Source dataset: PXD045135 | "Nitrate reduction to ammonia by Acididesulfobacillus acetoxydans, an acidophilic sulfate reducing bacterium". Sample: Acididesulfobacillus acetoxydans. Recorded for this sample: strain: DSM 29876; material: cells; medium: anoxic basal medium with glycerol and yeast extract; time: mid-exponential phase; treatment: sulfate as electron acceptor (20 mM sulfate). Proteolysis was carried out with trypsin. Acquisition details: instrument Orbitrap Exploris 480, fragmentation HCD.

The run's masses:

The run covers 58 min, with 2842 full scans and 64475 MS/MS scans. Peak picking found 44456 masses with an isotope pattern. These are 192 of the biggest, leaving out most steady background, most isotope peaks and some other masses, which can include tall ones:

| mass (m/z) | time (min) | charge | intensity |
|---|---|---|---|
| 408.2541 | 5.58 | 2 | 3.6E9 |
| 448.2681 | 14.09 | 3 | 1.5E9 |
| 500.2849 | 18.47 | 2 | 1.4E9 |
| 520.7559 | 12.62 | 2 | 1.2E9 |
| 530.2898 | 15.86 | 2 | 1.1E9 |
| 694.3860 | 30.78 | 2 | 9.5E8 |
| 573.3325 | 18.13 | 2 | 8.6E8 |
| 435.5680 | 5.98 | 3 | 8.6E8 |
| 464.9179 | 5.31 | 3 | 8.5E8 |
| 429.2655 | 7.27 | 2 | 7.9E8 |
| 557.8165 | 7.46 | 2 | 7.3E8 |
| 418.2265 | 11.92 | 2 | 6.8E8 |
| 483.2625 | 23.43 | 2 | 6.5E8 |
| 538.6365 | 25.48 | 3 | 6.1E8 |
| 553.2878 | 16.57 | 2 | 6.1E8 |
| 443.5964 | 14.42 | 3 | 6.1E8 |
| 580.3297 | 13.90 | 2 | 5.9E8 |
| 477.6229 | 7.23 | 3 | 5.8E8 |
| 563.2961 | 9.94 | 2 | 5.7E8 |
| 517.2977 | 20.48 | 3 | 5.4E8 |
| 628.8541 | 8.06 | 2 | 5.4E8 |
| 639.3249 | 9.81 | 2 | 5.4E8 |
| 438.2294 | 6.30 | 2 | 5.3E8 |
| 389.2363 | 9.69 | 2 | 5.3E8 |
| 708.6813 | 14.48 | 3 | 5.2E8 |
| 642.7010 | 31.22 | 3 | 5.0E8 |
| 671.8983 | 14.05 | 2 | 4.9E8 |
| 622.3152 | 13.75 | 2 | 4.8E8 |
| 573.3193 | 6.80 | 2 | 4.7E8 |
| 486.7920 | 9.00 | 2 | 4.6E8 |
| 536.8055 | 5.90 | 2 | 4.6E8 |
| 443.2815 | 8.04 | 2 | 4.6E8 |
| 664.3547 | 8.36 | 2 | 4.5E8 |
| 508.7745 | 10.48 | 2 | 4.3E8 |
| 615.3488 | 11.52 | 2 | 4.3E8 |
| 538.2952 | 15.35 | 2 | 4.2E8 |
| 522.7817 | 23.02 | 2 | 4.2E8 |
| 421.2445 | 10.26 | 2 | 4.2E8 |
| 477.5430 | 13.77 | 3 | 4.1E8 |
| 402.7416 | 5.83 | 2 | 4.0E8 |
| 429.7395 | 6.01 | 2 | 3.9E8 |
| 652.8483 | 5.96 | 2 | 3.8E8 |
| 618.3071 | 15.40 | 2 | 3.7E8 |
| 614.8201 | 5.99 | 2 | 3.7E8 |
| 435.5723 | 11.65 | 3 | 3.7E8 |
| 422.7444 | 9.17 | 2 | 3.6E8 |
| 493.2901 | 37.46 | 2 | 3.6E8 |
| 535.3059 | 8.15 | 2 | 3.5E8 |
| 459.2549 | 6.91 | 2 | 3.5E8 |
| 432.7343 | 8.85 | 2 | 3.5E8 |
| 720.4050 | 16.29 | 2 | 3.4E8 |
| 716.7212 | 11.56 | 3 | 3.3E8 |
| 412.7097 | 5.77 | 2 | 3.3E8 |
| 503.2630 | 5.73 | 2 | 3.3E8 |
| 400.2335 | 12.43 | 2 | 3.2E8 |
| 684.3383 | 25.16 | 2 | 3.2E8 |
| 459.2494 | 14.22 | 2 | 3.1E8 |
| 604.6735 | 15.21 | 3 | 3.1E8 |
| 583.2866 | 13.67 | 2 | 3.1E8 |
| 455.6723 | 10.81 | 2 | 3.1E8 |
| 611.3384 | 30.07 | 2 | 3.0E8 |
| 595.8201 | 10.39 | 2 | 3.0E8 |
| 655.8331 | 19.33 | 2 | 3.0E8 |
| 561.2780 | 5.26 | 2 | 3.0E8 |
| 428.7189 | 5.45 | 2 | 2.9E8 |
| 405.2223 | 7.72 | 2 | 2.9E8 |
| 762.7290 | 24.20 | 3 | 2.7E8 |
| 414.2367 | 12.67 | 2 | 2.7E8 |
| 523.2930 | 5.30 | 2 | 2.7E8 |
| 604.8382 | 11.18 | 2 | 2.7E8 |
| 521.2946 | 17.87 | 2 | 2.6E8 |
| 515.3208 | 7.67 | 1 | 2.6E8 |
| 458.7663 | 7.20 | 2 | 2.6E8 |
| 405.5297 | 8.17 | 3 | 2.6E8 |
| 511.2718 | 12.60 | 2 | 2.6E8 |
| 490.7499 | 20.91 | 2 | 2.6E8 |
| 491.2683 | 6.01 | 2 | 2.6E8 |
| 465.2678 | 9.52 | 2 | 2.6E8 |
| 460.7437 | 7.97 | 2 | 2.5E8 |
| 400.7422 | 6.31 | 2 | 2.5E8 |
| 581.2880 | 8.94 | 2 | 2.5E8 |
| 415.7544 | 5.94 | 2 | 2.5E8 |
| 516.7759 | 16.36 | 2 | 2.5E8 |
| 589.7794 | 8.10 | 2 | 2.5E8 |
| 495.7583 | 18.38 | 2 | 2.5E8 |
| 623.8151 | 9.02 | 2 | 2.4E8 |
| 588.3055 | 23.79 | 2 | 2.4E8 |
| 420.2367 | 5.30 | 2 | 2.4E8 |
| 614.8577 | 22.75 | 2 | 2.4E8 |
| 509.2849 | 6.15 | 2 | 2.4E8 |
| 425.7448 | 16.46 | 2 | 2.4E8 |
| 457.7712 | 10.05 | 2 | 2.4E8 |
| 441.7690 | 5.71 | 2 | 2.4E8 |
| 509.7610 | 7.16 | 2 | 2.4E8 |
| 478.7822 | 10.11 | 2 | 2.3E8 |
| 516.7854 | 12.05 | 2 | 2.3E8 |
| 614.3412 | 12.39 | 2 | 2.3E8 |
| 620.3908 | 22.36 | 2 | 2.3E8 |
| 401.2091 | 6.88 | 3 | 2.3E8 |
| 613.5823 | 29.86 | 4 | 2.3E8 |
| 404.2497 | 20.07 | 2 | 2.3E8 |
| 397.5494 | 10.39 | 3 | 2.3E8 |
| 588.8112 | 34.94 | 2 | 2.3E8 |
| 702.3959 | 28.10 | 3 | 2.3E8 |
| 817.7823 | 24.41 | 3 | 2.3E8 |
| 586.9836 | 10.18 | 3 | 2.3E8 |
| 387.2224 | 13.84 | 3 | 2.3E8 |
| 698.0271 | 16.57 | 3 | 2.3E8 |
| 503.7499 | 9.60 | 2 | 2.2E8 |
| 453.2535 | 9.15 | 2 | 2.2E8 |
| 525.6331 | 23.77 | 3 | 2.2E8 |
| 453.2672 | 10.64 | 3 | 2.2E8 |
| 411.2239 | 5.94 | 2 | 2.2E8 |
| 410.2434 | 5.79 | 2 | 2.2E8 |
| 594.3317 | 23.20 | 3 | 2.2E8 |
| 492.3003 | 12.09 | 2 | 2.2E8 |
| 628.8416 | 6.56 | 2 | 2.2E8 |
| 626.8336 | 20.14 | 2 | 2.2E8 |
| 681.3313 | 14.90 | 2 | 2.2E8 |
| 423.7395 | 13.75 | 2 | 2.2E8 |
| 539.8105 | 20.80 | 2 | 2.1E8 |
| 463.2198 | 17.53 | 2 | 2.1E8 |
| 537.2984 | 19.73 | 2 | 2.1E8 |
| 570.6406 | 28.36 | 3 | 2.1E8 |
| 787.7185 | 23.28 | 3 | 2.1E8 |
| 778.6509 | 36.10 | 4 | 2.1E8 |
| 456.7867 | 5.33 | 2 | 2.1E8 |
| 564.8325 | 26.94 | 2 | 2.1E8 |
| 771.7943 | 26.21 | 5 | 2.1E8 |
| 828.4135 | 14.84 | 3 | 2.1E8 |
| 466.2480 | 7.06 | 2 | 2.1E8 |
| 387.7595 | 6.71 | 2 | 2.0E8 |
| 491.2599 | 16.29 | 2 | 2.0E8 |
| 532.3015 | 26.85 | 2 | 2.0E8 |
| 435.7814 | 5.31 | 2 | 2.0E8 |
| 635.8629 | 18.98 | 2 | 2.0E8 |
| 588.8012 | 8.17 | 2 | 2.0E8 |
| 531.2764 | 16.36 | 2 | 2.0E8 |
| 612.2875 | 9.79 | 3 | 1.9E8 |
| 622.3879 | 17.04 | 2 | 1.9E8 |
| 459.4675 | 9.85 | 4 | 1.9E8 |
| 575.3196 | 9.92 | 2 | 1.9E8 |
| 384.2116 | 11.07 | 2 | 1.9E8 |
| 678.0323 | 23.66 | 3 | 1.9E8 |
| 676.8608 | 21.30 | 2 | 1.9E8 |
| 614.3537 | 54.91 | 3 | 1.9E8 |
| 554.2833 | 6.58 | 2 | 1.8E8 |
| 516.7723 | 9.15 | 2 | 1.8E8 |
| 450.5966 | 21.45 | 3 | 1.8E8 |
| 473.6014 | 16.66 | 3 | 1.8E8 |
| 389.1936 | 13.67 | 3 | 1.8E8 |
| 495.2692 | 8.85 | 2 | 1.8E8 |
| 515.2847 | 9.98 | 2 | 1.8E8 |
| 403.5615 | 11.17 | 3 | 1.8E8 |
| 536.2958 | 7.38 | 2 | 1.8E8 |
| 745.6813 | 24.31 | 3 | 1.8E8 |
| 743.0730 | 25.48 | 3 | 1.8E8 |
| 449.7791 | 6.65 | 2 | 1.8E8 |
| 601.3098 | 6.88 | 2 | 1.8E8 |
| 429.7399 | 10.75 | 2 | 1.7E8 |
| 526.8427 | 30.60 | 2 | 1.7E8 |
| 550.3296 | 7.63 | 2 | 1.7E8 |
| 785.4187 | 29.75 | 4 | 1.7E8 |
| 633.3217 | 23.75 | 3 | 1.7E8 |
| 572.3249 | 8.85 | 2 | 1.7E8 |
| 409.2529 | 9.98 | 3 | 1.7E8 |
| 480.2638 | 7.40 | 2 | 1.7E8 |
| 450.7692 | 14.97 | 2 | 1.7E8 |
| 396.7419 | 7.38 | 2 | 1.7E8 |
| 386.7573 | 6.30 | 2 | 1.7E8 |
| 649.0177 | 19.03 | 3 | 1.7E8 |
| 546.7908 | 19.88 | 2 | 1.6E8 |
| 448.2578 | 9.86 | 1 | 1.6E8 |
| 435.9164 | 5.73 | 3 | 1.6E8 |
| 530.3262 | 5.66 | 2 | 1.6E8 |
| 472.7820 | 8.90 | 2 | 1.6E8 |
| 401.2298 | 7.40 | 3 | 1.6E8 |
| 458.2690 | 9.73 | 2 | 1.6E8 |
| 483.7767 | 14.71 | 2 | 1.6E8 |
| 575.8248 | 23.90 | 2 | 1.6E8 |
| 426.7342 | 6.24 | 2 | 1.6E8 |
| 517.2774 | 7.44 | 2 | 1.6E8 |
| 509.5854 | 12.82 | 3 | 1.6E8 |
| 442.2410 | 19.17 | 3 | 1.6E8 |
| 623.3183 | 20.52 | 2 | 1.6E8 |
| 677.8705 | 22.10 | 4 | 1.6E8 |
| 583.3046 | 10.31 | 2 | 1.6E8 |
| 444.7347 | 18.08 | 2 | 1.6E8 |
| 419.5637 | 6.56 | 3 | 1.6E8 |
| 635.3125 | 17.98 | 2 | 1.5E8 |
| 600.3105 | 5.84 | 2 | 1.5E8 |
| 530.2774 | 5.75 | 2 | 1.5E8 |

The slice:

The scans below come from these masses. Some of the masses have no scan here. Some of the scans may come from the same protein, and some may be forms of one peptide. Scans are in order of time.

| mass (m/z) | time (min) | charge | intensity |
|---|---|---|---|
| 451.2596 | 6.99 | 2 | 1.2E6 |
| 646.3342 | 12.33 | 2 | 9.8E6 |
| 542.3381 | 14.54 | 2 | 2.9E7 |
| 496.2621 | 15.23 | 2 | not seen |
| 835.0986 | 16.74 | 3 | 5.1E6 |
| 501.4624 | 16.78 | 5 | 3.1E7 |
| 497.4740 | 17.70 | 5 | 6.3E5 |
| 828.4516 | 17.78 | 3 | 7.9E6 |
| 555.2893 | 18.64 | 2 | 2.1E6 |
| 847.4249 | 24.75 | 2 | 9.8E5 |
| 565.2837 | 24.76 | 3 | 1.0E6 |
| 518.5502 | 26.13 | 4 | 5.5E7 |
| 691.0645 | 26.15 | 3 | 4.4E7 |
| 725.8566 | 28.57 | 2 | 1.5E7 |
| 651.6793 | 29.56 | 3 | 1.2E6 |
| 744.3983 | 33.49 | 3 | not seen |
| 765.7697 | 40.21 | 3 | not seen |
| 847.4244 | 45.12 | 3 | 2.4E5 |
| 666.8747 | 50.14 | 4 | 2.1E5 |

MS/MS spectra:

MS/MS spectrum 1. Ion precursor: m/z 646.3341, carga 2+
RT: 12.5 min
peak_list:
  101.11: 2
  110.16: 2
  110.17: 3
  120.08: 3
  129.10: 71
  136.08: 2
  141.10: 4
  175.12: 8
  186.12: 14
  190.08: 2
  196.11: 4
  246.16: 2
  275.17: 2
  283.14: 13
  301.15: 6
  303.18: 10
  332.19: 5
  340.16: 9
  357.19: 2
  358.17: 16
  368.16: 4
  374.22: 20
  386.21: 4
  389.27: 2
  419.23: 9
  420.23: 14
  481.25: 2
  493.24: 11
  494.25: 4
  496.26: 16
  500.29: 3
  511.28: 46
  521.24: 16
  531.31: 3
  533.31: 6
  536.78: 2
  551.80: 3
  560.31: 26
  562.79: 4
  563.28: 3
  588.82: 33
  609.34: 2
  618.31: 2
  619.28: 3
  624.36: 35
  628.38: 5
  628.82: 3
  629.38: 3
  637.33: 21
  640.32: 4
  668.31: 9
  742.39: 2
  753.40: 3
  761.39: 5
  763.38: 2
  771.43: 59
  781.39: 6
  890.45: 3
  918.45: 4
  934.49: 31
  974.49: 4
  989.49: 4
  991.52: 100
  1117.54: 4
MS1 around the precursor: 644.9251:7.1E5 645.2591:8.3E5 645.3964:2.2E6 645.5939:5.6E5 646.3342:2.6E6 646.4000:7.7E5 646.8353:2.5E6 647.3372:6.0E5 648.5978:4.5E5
Best hit: DGKGYFLHAGAR - 99%
Protein: Uncharacterized protein (DEACI_0572, A0A8S0VVP9)
Fragment assignments:
- 991.52: y9
- 771.43: y7
- 511.28: y5
- 624.36: y6
- 588.82: y11 2+
- 934.49: y8
- 560.31: y10 2+
- 637.33: parent-H2O 2+
- 374.22: y4
- 358.17: b4
- 496.26: y9 2+
- 521.24: b5
- 186.12: int(GK)
- 283.14: b3-H2O
- 493.24: a5
- 303.18: y3
- 340.16: b4-H2O
- 668.31: b6
- 175.12: y1
- 781.39: b7
- 301.15: b3
- 386.21: y7 2+
- 368.16: int(GYF)
- 918.45: b8
- 1117.54: b11
- 974.49: y9-NH3
- 494.25: y5-NH3
- 989.49: b9
- 551.80: y10-NH3 2+
- 890.45: a8
- 120.08: imm. F
- 246.16: y2
- 357.19: y4-NH3
- 763.38: b7-H2O
- 101.11: imm. K
- 136.08: imm. Y
- 481.25: int(GYFL)

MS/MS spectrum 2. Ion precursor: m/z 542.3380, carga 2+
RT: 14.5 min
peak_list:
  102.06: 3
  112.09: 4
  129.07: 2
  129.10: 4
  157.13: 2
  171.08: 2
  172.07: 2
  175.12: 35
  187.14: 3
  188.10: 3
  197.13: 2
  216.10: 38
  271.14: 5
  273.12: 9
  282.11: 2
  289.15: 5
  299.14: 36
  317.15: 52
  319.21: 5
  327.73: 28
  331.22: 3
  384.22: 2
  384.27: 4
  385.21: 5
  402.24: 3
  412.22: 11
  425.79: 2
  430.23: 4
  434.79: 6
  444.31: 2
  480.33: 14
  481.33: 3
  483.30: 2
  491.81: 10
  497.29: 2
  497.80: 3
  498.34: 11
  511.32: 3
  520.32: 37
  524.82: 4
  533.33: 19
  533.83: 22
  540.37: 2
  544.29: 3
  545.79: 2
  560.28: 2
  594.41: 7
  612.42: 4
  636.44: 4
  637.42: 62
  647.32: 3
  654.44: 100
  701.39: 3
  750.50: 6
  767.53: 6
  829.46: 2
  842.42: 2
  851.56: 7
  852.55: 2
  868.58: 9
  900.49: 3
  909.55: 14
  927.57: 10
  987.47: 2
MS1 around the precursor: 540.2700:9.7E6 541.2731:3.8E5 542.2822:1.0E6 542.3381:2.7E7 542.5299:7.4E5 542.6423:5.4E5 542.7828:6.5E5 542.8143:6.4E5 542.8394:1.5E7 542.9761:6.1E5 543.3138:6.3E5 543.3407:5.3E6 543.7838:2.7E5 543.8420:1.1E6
Best hit: TNTIPLIRR - 99%
Protein: Uncharacterized protein (DEACI_0572, A0A8S0VVP9)
Fragment assignments:
- 654.44: y5
- 637.42: y5-NH3
- 317.15: b3
- 216.10: b2
- 299.14: b3-H2O
- 175.12: y1
- 327.73: y5 2+
- 533.83: parent-NH3 2+
- 533.33: parent-H2O 2+
- 480.33: int(PLIR)
- 909.55: b8
- 412.22: b4-H2O
- 491.81: y8 2+
- 868.58: y7
- 434.79: y7 2+
- 767.53: y6
- 750.50: y6-NH3
- 289.15: a3
- 319.21: y5-NH3 2+
- 112.09: imm. R-NH3
- 384.27: y6 2+
- 430.23: b4
- 402.24: a4
- 188.10: a2
- 331.22: y2
- 444.31: y3
- 425.79: y7-H2O 2+
- 483.30: y8-NH3 2+
- 540.37: y4-NH3

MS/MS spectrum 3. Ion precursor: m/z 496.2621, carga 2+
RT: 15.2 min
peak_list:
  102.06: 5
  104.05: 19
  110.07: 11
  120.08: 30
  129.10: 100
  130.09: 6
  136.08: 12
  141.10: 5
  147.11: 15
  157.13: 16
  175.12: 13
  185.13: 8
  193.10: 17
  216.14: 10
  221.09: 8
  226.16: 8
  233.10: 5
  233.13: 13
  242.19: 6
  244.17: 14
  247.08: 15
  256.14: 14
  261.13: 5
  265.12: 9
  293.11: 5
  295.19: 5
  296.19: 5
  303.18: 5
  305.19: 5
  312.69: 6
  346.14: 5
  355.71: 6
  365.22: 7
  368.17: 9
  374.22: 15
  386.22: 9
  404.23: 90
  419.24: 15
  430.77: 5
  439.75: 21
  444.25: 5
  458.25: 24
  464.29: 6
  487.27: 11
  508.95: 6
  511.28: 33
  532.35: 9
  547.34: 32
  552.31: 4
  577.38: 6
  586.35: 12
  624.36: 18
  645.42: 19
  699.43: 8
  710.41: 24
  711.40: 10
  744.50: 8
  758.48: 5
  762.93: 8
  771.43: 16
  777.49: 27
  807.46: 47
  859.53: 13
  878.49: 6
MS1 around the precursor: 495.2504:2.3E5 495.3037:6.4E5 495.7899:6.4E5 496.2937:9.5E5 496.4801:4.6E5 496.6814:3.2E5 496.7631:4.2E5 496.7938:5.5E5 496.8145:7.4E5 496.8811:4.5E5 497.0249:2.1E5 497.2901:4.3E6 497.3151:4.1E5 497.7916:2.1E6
Against scan 1, this peptide measures about 300.14 Da lighter. The peaks in common include scan 1's y1, y3, y4, y5, y6, y7 and y7 2+. Shifted by that mass: scan 1's b5 to 221.09 (b2 here), b6 to 368.17 (b3 here).
Best hit: GYFLHAGAR - 99%
Protein: Uncharacterized protein (DEACI_0572, A0A8S0VVP9)
Fragment assignments:
- 511.28: y5
- 120.08: imm. F
- 624.36: y6
- 193.10: a2
- 771.43: y7
- 374.22: y4
- 256.14: y5 2+
- 175.12: y1
- 136.08: imm. Y
- 110.07: imm. H
- 386.22: y7 2+
- 368.17: b3
- 221.09: b2
- 312.69: y6 2+
- 303.18: y3
Looks chimeric with: MDVLKVSAK/2 at m/z 495.79, with y1 147.11, b2 247.08, y3 305.19, b3 346.14, y5 532.35, y7 744.50, y8 859.53

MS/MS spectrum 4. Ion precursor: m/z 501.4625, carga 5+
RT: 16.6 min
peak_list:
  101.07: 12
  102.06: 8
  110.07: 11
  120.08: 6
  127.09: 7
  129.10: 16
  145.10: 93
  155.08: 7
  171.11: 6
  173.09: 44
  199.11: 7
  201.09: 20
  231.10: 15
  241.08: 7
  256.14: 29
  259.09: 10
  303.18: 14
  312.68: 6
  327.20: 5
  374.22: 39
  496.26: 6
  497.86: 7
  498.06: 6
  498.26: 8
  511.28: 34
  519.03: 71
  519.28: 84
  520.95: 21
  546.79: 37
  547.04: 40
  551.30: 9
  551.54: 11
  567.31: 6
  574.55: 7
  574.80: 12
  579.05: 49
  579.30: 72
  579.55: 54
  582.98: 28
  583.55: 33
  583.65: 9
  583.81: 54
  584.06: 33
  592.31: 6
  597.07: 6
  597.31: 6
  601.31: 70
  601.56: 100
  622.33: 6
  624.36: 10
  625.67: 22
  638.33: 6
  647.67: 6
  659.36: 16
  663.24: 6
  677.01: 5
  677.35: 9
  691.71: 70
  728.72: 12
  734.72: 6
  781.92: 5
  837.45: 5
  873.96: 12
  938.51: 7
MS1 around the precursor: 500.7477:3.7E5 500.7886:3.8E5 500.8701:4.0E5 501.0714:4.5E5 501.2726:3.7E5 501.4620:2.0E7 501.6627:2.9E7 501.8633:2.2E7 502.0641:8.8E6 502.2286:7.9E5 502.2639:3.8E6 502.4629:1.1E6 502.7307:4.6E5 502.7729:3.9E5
Relative to scan 1, this peptide measures about 1211.62 Da heavier. The peaks in common include scan 1's y3, y4, y5, y6 and y9 2+.
Best hit: TAEEPTKGELRDGKGYFLHAGAR - 99%
Protein: Uncharacterized protein (DEACI_0572, A0A8S0VVP9)
Fragment assignments:
- 145.10: a2
- 691.71: y19 3+
- 173.09: b2
- 374.22: y4
- 511.28: y5
- 256.14: y5 2+
- 582.98: y16 3+
- 625.67: y17 3+
- 520.95: y14 3+
- 659.36: y18 3+
- 303.18: y3
- 873.96: y16 2+
- 110.07: imm. H
- 624.36: y6
- 102.06: imm. E
- 498.26: parent-H2O 5+ iso2
- 155.08: b2-H2O
- 497.86: parent-H2O 5+
- 312.68: y6 2+
- 734.72: y20 3+
- 496.26: y9 2+
- 498.06: parent-H2O 5+ iso1
- 120.08: imm. F
- 327.20: int(PTK)

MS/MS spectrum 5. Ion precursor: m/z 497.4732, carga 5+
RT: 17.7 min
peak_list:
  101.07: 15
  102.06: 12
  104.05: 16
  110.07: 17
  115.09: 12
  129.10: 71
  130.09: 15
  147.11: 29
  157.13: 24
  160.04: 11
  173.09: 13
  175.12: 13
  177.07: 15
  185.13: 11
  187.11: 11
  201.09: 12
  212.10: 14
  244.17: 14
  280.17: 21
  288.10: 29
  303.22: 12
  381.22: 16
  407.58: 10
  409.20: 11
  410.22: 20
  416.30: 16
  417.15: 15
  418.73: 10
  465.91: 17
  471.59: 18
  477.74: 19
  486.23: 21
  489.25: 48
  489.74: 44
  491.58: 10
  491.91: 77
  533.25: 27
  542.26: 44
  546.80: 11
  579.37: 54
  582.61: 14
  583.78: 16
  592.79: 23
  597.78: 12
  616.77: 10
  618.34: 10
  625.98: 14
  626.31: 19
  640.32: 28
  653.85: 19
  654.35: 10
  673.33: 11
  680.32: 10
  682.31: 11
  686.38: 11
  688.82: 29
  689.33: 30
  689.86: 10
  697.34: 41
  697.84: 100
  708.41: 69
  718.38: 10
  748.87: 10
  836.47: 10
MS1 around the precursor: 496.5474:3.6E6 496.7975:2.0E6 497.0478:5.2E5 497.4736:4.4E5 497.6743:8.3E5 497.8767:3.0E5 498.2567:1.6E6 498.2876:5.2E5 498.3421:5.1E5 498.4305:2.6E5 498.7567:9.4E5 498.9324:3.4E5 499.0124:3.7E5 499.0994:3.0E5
Best hit: LAEELNGKDFGGRPLTVNEAKPK - 60%; else anything else - 40%
Protein: RNA recognition motif. (A.k.a. RRM, RBD, or RNP domain) (DEACI_0018, A0A8S0XA02), if the peptide is right
Fragment assignments:
- 129.10: y1-H2O
- 147.11: y1
- 157.13: a2
- 130.09: y1-NH3
- 244.17: y2
- 102.06: imm. E
- 185.13: b2
- 686.38: y6

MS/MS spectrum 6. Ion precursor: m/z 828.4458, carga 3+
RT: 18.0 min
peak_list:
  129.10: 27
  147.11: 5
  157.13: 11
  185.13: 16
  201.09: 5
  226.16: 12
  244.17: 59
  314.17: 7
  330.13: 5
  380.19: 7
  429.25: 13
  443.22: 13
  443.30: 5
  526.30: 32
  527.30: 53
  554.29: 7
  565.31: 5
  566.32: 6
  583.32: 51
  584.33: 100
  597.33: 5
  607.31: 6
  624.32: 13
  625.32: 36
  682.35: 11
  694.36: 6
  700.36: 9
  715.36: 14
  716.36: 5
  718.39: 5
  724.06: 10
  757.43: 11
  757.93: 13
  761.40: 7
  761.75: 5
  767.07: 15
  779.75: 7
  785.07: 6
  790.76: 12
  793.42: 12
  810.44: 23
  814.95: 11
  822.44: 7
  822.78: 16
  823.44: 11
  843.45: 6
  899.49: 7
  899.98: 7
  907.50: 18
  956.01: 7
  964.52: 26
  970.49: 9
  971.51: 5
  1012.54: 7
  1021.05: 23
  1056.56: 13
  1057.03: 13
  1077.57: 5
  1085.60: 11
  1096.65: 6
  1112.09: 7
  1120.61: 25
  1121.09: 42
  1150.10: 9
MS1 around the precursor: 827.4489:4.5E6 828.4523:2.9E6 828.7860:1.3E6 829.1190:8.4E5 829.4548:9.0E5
Best hit: LAEELNGKDFGGRPLTVNEAKPK - 90%
Protein: RNA recognition motif. (A.k.a. RRM, RBD, or RNP domain) (DEACI_0018, A0A8S0XA02)
Fragment assignments:
- 244.17: y2
- 129.10: y1-H2O
- 964.52: y18 2+
- 1120.61: b21 2+
- 1021.05: y19 2+
- 907.50: y17 2+
- 185.13: b2
- 822.78: parent-NH3 3+
- 767.07: y21 3+
- 1056.56: b20 2+
- 757.93: y14 2+ iso1
- 443.22: b4
- 790.76: y22 3+
- 226.16: y2-H2O
- 757.43: y14 2+
- 1085.60: y20 2+
- 814.95: y15 2+
- 157.13: a2
- 724.06: y20 3+
- 970.49: b9
- 1150.10: y21 2+
- 899.49: b17 2+
- 1112.09: b21-NH3 2+
- 314.17: b3
- 956.01: y18-NH3 2+
- 1012.54: y19-NH3 2+
- 822.44: parent-H2O 3+
- 1096.65: y10
- 694.36: b13 2+
- 330.13: int(AEE)
- 443.30: y4
- 147.11: y1

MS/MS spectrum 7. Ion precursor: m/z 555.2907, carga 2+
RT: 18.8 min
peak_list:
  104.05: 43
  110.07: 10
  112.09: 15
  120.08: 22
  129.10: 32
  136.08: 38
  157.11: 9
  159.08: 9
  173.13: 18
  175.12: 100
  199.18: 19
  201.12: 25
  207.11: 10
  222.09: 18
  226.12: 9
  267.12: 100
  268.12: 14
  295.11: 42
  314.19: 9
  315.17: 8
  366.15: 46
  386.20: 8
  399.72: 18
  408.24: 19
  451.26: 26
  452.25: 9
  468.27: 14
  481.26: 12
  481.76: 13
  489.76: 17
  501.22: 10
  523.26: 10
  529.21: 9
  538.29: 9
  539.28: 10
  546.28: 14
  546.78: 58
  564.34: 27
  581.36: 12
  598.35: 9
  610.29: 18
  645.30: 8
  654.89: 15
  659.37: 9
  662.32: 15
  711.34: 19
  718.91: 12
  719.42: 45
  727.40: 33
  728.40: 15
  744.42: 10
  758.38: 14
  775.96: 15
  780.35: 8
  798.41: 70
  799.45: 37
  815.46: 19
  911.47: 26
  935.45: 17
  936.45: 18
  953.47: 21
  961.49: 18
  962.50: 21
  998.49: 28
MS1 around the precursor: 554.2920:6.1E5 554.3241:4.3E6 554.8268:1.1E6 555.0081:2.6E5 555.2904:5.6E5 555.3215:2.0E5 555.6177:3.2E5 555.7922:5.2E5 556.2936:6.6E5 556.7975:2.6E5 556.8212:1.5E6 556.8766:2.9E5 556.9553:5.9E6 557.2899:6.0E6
Best hit: MYAYIHRR - 99%
Protein: Large ribosomal subunit protein bL20 (rplT, A0A8S0W1U9)
Fragment assignments:
- 175.12: y1
- 267.12: a2
- 546.78: parent-NH3 2+
- 366.15: b3
- 104.05: imm. M
- 295.11: b2
- 136.08: imm. Y
- 727.40: y5-NH3
- 564.34: y4-NH3
- 451.26: y3-NH3
- 962.50: y7-NH3 iso1
- 408.24: y6 2+
- 815.46: y6
- 399.72: y6-NH3 2+
- 961.49: y7-NH3
- 936.45: b7 iso1
- 935.45: b7
- 489.76: y7 2+
- 112.09: imm. R-NH3
- 546.28: parent-H2O 2+
- 468.27: y3
- 481.76: y7-NH3 2+ iso1
- 581.36: y4
- 481.26: y7-NH3 2+
- 744.42: y5
- 110.07: imm. H
- 501.22: a4
- 529.21: b4
- 157.11: y1-H2O
- 314.19: y2-NH3

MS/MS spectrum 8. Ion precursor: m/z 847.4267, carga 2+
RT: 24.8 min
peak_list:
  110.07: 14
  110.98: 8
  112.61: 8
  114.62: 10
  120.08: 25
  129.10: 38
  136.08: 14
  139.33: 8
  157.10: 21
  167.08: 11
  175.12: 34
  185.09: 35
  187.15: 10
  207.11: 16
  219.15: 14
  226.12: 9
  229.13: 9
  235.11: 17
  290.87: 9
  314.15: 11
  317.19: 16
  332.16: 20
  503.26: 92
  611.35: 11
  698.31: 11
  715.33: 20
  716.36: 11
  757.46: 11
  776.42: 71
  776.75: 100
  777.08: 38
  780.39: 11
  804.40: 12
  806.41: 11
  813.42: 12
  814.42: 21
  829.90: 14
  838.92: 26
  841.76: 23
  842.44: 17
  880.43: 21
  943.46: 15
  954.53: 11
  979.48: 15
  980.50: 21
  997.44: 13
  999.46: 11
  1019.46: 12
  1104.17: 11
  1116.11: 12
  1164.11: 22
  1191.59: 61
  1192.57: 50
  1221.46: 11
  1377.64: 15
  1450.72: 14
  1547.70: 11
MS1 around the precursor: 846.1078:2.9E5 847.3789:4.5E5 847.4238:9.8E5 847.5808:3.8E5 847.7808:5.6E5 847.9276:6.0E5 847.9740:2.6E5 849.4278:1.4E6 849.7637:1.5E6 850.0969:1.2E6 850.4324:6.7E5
Best hit: SRGFGFVEVPDGEAAR - 90%
Protein: RNA recognition motif. (A.k.a. RRM, RBD, or RNP domain) (DEACI_0018, A0A8S0XA02)
Fragment assignments:
- 503.26: y5
- 1191.59: b11
- 175.12: y1
- 120.08: imm. F
- 880.43: b8
- 814.42: y8
- 715.33: y7
- 317.19: y3
- 943.46: y9
- 1377.64: b13
- 1450.72: y14
- 698.31: y7-NH3
- 229.13: y2-NH3

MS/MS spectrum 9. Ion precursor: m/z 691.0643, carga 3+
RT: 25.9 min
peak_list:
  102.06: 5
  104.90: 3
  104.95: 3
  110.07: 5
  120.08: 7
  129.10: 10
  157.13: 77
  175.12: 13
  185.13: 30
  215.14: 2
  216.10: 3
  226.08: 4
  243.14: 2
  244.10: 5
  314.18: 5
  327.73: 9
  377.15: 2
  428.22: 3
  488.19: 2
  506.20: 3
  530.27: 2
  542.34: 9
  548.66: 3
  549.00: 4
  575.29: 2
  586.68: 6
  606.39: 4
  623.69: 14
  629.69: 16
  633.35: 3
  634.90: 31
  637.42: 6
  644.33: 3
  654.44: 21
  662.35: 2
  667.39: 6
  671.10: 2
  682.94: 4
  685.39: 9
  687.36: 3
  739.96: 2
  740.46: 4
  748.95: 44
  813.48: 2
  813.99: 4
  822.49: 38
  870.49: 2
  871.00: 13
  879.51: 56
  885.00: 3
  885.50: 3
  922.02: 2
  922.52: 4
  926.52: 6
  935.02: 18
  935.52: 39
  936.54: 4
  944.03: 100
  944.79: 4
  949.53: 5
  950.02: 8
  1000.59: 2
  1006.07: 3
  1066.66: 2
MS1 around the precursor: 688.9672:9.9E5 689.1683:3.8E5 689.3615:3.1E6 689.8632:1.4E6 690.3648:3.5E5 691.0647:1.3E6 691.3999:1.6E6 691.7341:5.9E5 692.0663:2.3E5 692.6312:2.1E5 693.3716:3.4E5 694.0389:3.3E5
Relative to scan 2, the neutral mass is about 987.51 Da heavier. Shared peaks include that scan's y1, y5 and y5 2+.
Best hit: AIENFDIGKTNTIPLIRR - 99%
Protein: Uncharacterized protein (DEACI_0572, A0A8S0VVP9)
Fragment assignments:
- 944.03: y16 2+
- 157.13: a2
- 879.51: y15 2+
- 748.95: y13 2+
- 935.52: y16-NH3 2+
- 822.49: y14 2+
- 634.90: y11 2+
- 185.13: b2
- 654.44: y5
- 935.02: y16-H2O 2+
- 629.69: y16 3+
- 175.12: y1
- 871.00: b16 2+
- 327.73: y5 2+
- 542.34: y9 2+
- 685.39: parent-NH3 3+
- 120.08: imm. F
- 637.42: y5-NH3
- 586.68: y15 3+
- 102.06: imm. E
- 244.10: int(EN)
- 314.18: b3
- 226.08: int(EN-H2O)
- 606.39: y10 2+
- 813.99: y14-NH3 2+
- 428.22: b4
- 216.10: int(TN)
- 644.33: b12-NH3 2+
- 575.29: b5
- 1000.59: y17 2+
- 215.14: int(TI)
- 813.48: y14-H2O 2+
- 377.15: int(NFD)
- 243.14: int(IE)
- 1066.66: y9-NH3

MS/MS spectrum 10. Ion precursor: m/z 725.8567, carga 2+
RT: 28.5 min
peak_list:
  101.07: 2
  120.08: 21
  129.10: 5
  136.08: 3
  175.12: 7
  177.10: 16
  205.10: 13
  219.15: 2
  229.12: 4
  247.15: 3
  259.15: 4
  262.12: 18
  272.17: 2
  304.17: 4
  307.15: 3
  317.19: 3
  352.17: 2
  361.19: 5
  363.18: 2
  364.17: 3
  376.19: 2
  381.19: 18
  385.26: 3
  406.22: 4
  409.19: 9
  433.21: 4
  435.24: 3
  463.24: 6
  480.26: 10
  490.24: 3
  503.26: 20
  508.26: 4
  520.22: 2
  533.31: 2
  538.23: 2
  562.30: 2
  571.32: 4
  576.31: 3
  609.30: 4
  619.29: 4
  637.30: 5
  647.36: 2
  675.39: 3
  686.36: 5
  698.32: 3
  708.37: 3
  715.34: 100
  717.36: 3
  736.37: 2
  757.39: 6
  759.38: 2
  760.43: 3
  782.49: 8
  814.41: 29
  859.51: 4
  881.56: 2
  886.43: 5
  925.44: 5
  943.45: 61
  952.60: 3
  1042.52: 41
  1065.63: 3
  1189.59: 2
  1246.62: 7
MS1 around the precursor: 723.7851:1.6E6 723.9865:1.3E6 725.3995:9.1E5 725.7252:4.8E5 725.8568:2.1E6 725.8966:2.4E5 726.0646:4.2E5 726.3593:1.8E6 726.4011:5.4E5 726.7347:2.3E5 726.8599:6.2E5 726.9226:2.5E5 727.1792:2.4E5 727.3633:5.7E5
Compared with scan 8, this peptide measures about 243.14 Da lighter. Recurring here: that scan's y1, y3, y5, y7, y8 and y9. Shifted by that mass: that scan's b8 to 637.30 (b6 here).
Best hit: GFGFVEVPDGEAAR - 99%
Protein: RNA recognition motif. (A.k.a. RRM, RBD, or RNP domain) (DEACI_0018, A0A8S0XA02)
Fragment assignments:
- 715.34: y7
- 943.45: y9
- 1042.52: y10
- 814.41: y8
- 120.08: imm. F
- 503.26: y5
- 262.12: b3
- 381.19: a4
- 177.10: a2
- 205.10: b2
- 480.26: a5
- 409.19: b4
- 175.12: y1
- 1246.62: y12
- 637.30: b6
- 925.44: y9-H2O
- 229.12: int(VE)
- 304.17: int(GFV)
- 508.26: b5
- 433.21: int(GFVE)
- 609.30: a6
- 619.29: b6-H2O
- 317.19: y3
- 247.15: int(FV)
- 708.37: a7
- 698.32: y7-NH3
- 1189.59: y11
- 352.17: int(FGF)
- 219.15: int(FV-CO)
- 736.37: b7
- 376.19: int(FVE)

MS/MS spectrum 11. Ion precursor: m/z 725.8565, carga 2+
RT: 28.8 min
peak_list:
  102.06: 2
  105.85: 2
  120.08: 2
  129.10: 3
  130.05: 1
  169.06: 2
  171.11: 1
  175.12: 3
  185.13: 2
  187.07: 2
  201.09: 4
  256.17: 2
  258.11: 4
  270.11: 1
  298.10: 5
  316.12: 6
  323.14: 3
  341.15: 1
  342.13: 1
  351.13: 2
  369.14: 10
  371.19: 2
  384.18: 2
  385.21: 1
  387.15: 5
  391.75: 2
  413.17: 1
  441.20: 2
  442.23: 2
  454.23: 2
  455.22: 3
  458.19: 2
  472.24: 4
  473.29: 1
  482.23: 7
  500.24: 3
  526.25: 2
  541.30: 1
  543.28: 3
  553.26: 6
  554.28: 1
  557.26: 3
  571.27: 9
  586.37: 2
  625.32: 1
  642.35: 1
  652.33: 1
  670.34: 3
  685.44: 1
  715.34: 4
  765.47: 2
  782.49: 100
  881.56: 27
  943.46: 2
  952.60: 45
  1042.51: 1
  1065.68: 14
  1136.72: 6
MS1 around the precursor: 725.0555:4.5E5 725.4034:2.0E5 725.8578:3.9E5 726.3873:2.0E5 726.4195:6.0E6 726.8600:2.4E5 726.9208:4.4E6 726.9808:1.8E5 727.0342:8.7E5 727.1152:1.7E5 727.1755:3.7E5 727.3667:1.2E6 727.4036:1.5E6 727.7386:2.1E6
Same precursor as scan 10 and at about the same time. The peaks in common include that scan's y1, y7, y9 and y10.
Best hit: GFGFVEVPDGEAAR - 90%
Protein: RNA recognition motif. (A.k.a. RRM, RBD, or RNP domain) (DEACI_0018, A0A8S0XA02)
Fragment assignments:
- 715.34: y7
- 175.12: y1
- 943.46: y9
- 102.06: imm. E
- 120.08: imm. F
- 1042.51: y10
Looks chimeric with: EGEALAVPVIQAVR/2 at m/z 726.42, with b2 187.07, b3 316.12, b4 387.15, y4 473.29, b5 500.24, b6 571.27, y5 586.37, b7 670.34, y6 685.44, y7 782.49, y8 881.56, y9 952.60, y10 1065.68, y11 1136.72

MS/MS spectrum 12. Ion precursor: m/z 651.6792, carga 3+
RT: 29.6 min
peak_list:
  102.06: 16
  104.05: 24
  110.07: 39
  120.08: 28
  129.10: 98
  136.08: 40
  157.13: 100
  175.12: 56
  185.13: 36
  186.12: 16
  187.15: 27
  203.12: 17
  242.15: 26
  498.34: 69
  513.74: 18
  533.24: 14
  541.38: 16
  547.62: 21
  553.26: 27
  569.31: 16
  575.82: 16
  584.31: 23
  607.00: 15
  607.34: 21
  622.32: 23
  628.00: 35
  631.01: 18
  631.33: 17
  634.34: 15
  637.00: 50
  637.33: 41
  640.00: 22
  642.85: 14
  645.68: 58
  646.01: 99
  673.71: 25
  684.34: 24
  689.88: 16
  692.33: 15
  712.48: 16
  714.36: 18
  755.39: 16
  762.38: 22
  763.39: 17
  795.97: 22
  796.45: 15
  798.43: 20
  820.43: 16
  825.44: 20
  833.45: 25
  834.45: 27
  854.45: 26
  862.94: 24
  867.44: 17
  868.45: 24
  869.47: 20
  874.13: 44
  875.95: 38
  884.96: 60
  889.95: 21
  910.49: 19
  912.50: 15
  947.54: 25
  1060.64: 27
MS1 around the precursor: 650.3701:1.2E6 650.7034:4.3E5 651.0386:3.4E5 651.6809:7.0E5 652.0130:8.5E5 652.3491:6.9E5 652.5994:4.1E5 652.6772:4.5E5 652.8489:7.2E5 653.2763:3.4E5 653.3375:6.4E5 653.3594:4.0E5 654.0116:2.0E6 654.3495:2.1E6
Against scan 9, this peptide measures about 118.16 Da lighter. Shared peaks include that scan's b2 and y1. Shifted by that mass, divided by the ion's charge: that scan's y13 2+ to 689.88 (y12 2+ here), y14 2+ to 763.39 (y13 2+ here), y15 2+ to 820.43 (y14 2+ here), y16 2+ to 884.96 (y15 2+ here).
Best hit: AIENFDIGKTNTIPLIR with a calcium ion in place of two protons (+37.947 Da); the site is not settled - 90%
Protein: Uncharacterized protein (DEACI_0572, A0A8S0VVP9)
Fragment assignments:
- 157.13: a2
- 646.01: parent-NH3 3+
- 498.34: y4
- 884.96: y15 2+
- 645.68: parent-H2O 3+
- 175.12: y1
- 875.95: y15-H2O 2+
- 185.13: b2
- 628.00: y16 3+
- 120.08: imm. F
- 889.95: b16 2+
- 513.74: b9 2+
- 763.39: y13 2+
- 712.48: y6
- 820.43: y14 2+
- 689.88: y12 2+
- 102.06: imm. E

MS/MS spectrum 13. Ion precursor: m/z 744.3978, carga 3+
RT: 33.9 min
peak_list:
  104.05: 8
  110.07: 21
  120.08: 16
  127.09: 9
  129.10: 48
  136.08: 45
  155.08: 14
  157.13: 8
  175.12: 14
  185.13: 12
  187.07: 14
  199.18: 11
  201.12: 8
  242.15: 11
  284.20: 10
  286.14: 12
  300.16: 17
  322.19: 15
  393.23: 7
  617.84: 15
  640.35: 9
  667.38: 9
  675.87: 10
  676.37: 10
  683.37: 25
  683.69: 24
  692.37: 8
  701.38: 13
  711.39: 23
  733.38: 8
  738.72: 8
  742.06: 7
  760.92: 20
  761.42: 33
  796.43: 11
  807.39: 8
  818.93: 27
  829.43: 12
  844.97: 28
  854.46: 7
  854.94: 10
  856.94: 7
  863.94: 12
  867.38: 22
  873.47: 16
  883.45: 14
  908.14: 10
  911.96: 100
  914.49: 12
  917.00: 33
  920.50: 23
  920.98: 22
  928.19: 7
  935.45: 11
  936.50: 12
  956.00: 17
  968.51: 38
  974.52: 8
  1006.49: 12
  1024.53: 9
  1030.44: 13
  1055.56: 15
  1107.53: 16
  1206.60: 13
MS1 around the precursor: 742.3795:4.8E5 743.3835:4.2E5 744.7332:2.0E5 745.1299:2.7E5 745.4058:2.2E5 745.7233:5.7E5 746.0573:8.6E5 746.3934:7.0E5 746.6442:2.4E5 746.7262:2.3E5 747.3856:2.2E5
Best hit: unknown

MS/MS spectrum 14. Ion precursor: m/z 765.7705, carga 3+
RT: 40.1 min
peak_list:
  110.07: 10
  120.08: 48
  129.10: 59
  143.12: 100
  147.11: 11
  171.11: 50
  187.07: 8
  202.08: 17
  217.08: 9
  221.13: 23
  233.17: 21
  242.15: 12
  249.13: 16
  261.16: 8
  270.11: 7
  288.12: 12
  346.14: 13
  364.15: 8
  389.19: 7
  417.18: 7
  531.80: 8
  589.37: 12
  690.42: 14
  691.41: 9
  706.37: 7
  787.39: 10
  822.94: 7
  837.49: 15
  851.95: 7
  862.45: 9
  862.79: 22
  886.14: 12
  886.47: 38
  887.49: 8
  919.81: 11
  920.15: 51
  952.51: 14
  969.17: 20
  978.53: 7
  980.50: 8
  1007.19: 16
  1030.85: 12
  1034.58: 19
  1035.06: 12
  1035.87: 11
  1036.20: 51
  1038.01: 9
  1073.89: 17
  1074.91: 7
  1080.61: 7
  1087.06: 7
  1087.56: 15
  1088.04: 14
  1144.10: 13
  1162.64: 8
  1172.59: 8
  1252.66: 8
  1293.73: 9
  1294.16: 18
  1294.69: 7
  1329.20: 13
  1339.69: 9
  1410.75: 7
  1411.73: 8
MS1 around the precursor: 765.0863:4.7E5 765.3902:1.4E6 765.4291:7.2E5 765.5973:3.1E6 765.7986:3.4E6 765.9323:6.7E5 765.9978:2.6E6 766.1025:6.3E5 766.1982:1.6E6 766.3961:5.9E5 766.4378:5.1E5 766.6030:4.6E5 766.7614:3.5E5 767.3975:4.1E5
Best hit: KVLADLAVHDAGAFTELVNLAK - 60%; else anything else - 40%
Protein: Large ribosomal subunit protein bL20 (rplT, A0A8S0W1U9), if the peptide is right
Fragment assignments:
- 129.10: y1-H2O
- 120.08: imm. F
- 1034.58: y9
- 147.11: y1
- 110.07: imm. H
- 531.80: b10 2+
- 1162.64: y11
Looks chimeric with: GLADTFISNFTAGGGKIVDQEKYASGDKDFTSILTR/5 at m/z 765.39, with b2 171.11, b3 242.15, y8 952.51, y9 1080.61, y12 1339.69

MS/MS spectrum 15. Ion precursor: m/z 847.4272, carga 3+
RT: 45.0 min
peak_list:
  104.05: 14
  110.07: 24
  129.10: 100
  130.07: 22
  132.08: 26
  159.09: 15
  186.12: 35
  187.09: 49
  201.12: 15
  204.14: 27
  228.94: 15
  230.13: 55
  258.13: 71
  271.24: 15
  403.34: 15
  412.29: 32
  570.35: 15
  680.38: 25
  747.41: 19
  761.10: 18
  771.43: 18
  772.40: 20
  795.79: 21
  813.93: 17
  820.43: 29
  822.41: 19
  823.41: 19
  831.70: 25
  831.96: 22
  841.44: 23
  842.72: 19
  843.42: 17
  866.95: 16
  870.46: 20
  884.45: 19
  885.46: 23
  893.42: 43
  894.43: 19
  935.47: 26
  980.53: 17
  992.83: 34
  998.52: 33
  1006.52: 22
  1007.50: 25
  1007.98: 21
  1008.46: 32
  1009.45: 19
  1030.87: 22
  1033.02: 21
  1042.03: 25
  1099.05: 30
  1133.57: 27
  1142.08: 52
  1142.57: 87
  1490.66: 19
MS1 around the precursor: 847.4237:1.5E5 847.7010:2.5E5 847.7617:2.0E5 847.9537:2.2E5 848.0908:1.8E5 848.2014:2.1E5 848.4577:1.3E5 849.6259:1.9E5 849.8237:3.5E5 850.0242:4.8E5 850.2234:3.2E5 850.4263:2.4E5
Best hit: AWSNSNLQQEFTKAIENFDIGK - 90%
Protein: Uncharacterized protein (DEACI_0572, A0A8S0VVP9)
Fragment assignments:
- 129.10: y1-H2O
- 1142.57: y20 2+ iso1
- 258.13: b2
- 230.13: a2
- 1142.08: y20 2+
- 186.12: y2-H2O
- 820.43: y14 2+
- 204.14: y2
- 1133.57: y20-NH3 2+
- 935.47: y8
- 1006.52: y9
- 1033.02: y18-NH3 2+
- 884.45: y15 2+
- 747.41: y13-H2O 2+
- 823.41: y7 iso1
- 822.41: y7
- 159.09: imm. W

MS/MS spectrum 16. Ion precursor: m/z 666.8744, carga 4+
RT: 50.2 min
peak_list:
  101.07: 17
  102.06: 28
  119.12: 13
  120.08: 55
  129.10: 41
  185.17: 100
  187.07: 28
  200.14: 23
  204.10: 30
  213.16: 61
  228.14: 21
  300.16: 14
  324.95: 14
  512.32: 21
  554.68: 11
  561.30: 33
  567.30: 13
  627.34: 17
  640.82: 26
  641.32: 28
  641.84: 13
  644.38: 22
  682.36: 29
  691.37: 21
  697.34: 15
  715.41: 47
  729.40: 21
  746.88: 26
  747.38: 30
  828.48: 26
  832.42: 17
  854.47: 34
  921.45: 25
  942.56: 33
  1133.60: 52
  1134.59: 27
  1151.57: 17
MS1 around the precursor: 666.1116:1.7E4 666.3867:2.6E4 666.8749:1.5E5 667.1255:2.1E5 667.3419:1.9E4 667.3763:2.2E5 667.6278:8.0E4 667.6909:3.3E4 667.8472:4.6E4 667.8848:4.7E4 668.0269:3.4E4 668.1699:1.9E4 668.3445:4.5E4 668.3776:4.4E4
Best hit: VLADLAVHDAGAFTELVNLAKAQINA - 90%
Protein: Large ribosomal subunit protein bL20 (rplT, A0A8S0W1U9)
Fragment assignments:
- 185.17: a2
- 213.16: b2
- 120.08: imm. F
- 1133.60: b12
- 715.41: y7
- 747.38: b15-H2O 2+ iso1
- 204.10: y2
- 682.36: b14-H2O 2+
- 102.06: imm. E
- 187.07: y2-NH3
- 746.88: b15-H2O 2+
- 200.14: int(AK)
- 644.38: y6
- 691.37: b14 2+
- 228.14: int(NL)
- 101.07: imm. Q
- 300.16: y3-NH3
- 567.30: b12 2+

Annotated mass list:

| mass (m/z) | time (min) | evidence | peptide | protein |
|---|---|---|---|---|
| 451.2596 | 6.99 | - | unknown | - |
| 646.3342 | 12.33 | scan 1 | DGKGYFLHAGAR | Uncharacterized protein (A0A8S0VVP9) |
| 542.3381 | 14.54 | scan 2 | TNTIPLIRR | Uncharacterized protein (A0A8S0VVP9) |
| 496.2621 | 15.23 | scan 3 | GYFLHAGAR | Uncharacterized protein (A0A8S0VVP9) |
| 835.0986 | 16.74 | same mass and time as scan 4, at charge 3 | TAEEPTKGELRDGKGYFLHAGAR | Uncharacterized protein (A0A8S0VVP9) |
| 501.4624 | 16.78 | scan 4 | TAEEPTKGELRDGKGYFLHAGAR | Uncharacterized protein (A0A8S0VVP9) |
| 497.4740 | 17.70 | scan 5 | LAEELNGKDFGGRPLTVNEAKPK (uncertain) | RNA recognition motif. (A.k.a. RRM, RBD, or RNP domain) (A0A8S0XA02), if the peptide is right |
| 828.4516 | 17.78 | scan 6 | LAEELNGKDFGGRPLTVNEAKPK | RNA recognition motif. (A.k.a. RRM, RBD, or RNP domain) (A0A8S0XA02) |
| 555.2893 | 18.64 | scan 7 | MYAYIHRR | rplT |
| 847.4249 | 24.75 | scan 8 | SRGFGFVEVPDGEAAR | RNA recognition motif. (A.k.a. RRM, RBD, or RNP domain) (A0A8S0XA02) |
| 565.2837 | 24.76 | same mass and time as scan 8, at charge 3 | SRGFGFVEVPDGEAAR | RNA recognition motif. (A.k.a. RRM, RBD, or RNP domain) (A0A8S0XA02) |
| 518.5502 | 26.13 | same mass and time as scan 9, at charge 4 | AIENFDIGKTNTIPLIRR | Uncharacterized protein (A0A8S0VVP9) |
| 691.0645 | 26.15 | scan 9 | AIENFDIGKTNTIPLIRR | Uncharacterized protein (A0A8S0VVP9) |
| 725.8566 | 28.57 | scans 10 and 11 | GFGFVEVPDGEAAR | RNA recognition motif. (A.k.a. RRM, RBD, or RNP domain) (A0A8S0XA02) |
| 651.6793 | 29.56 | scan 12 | AIENFDIGKTNTIPLIR, carrying a calcium ion in place of two protons (+37.947 Da) at an undetermined site | Uncharacterized protein (A0A8S0VVP9) |
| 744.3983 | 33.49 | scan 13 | unknown | - |
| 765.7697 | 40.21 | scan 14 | KVLADLAVHDAGAFTELVNLAK (uncertain) | rplT, if the peptide is right |
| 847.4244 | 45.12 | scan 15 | AWSNSNLQQEFTKAIENFDIGK | Uncharacterized protein (A0A8S0VVP9) |
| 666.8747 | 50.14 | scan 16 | VLADLAVHDAGAFTELVNLAKAQINA | rplT |

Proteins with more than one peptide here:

- Scans 1, 2, 3, 4, 9, 12 and 15: 7 peptides of Uncharacterized protein (DEACI_0572, A0A8S0VVP9). These scans cover residues 127-157 and 164-186 of its 203 residues.
- Scans 6, 8, 10 and 11: 3 peptides of RNA recognition motif. (A.k.a. RRM, RBD, or RNP domain) (DEACI_0018, A0A8S0XA02). These scans cover residues 98-136 of its 138 residues. Scan 5 may belong here too.
- Scans 7 and 16: 2 peptides of Large ribosomal subunit protein bL20 (rplT, A0A8S0W1U9). These scans cover residues 44-51 and 94-119 of its 119 residues. Scan 14 may belong here too.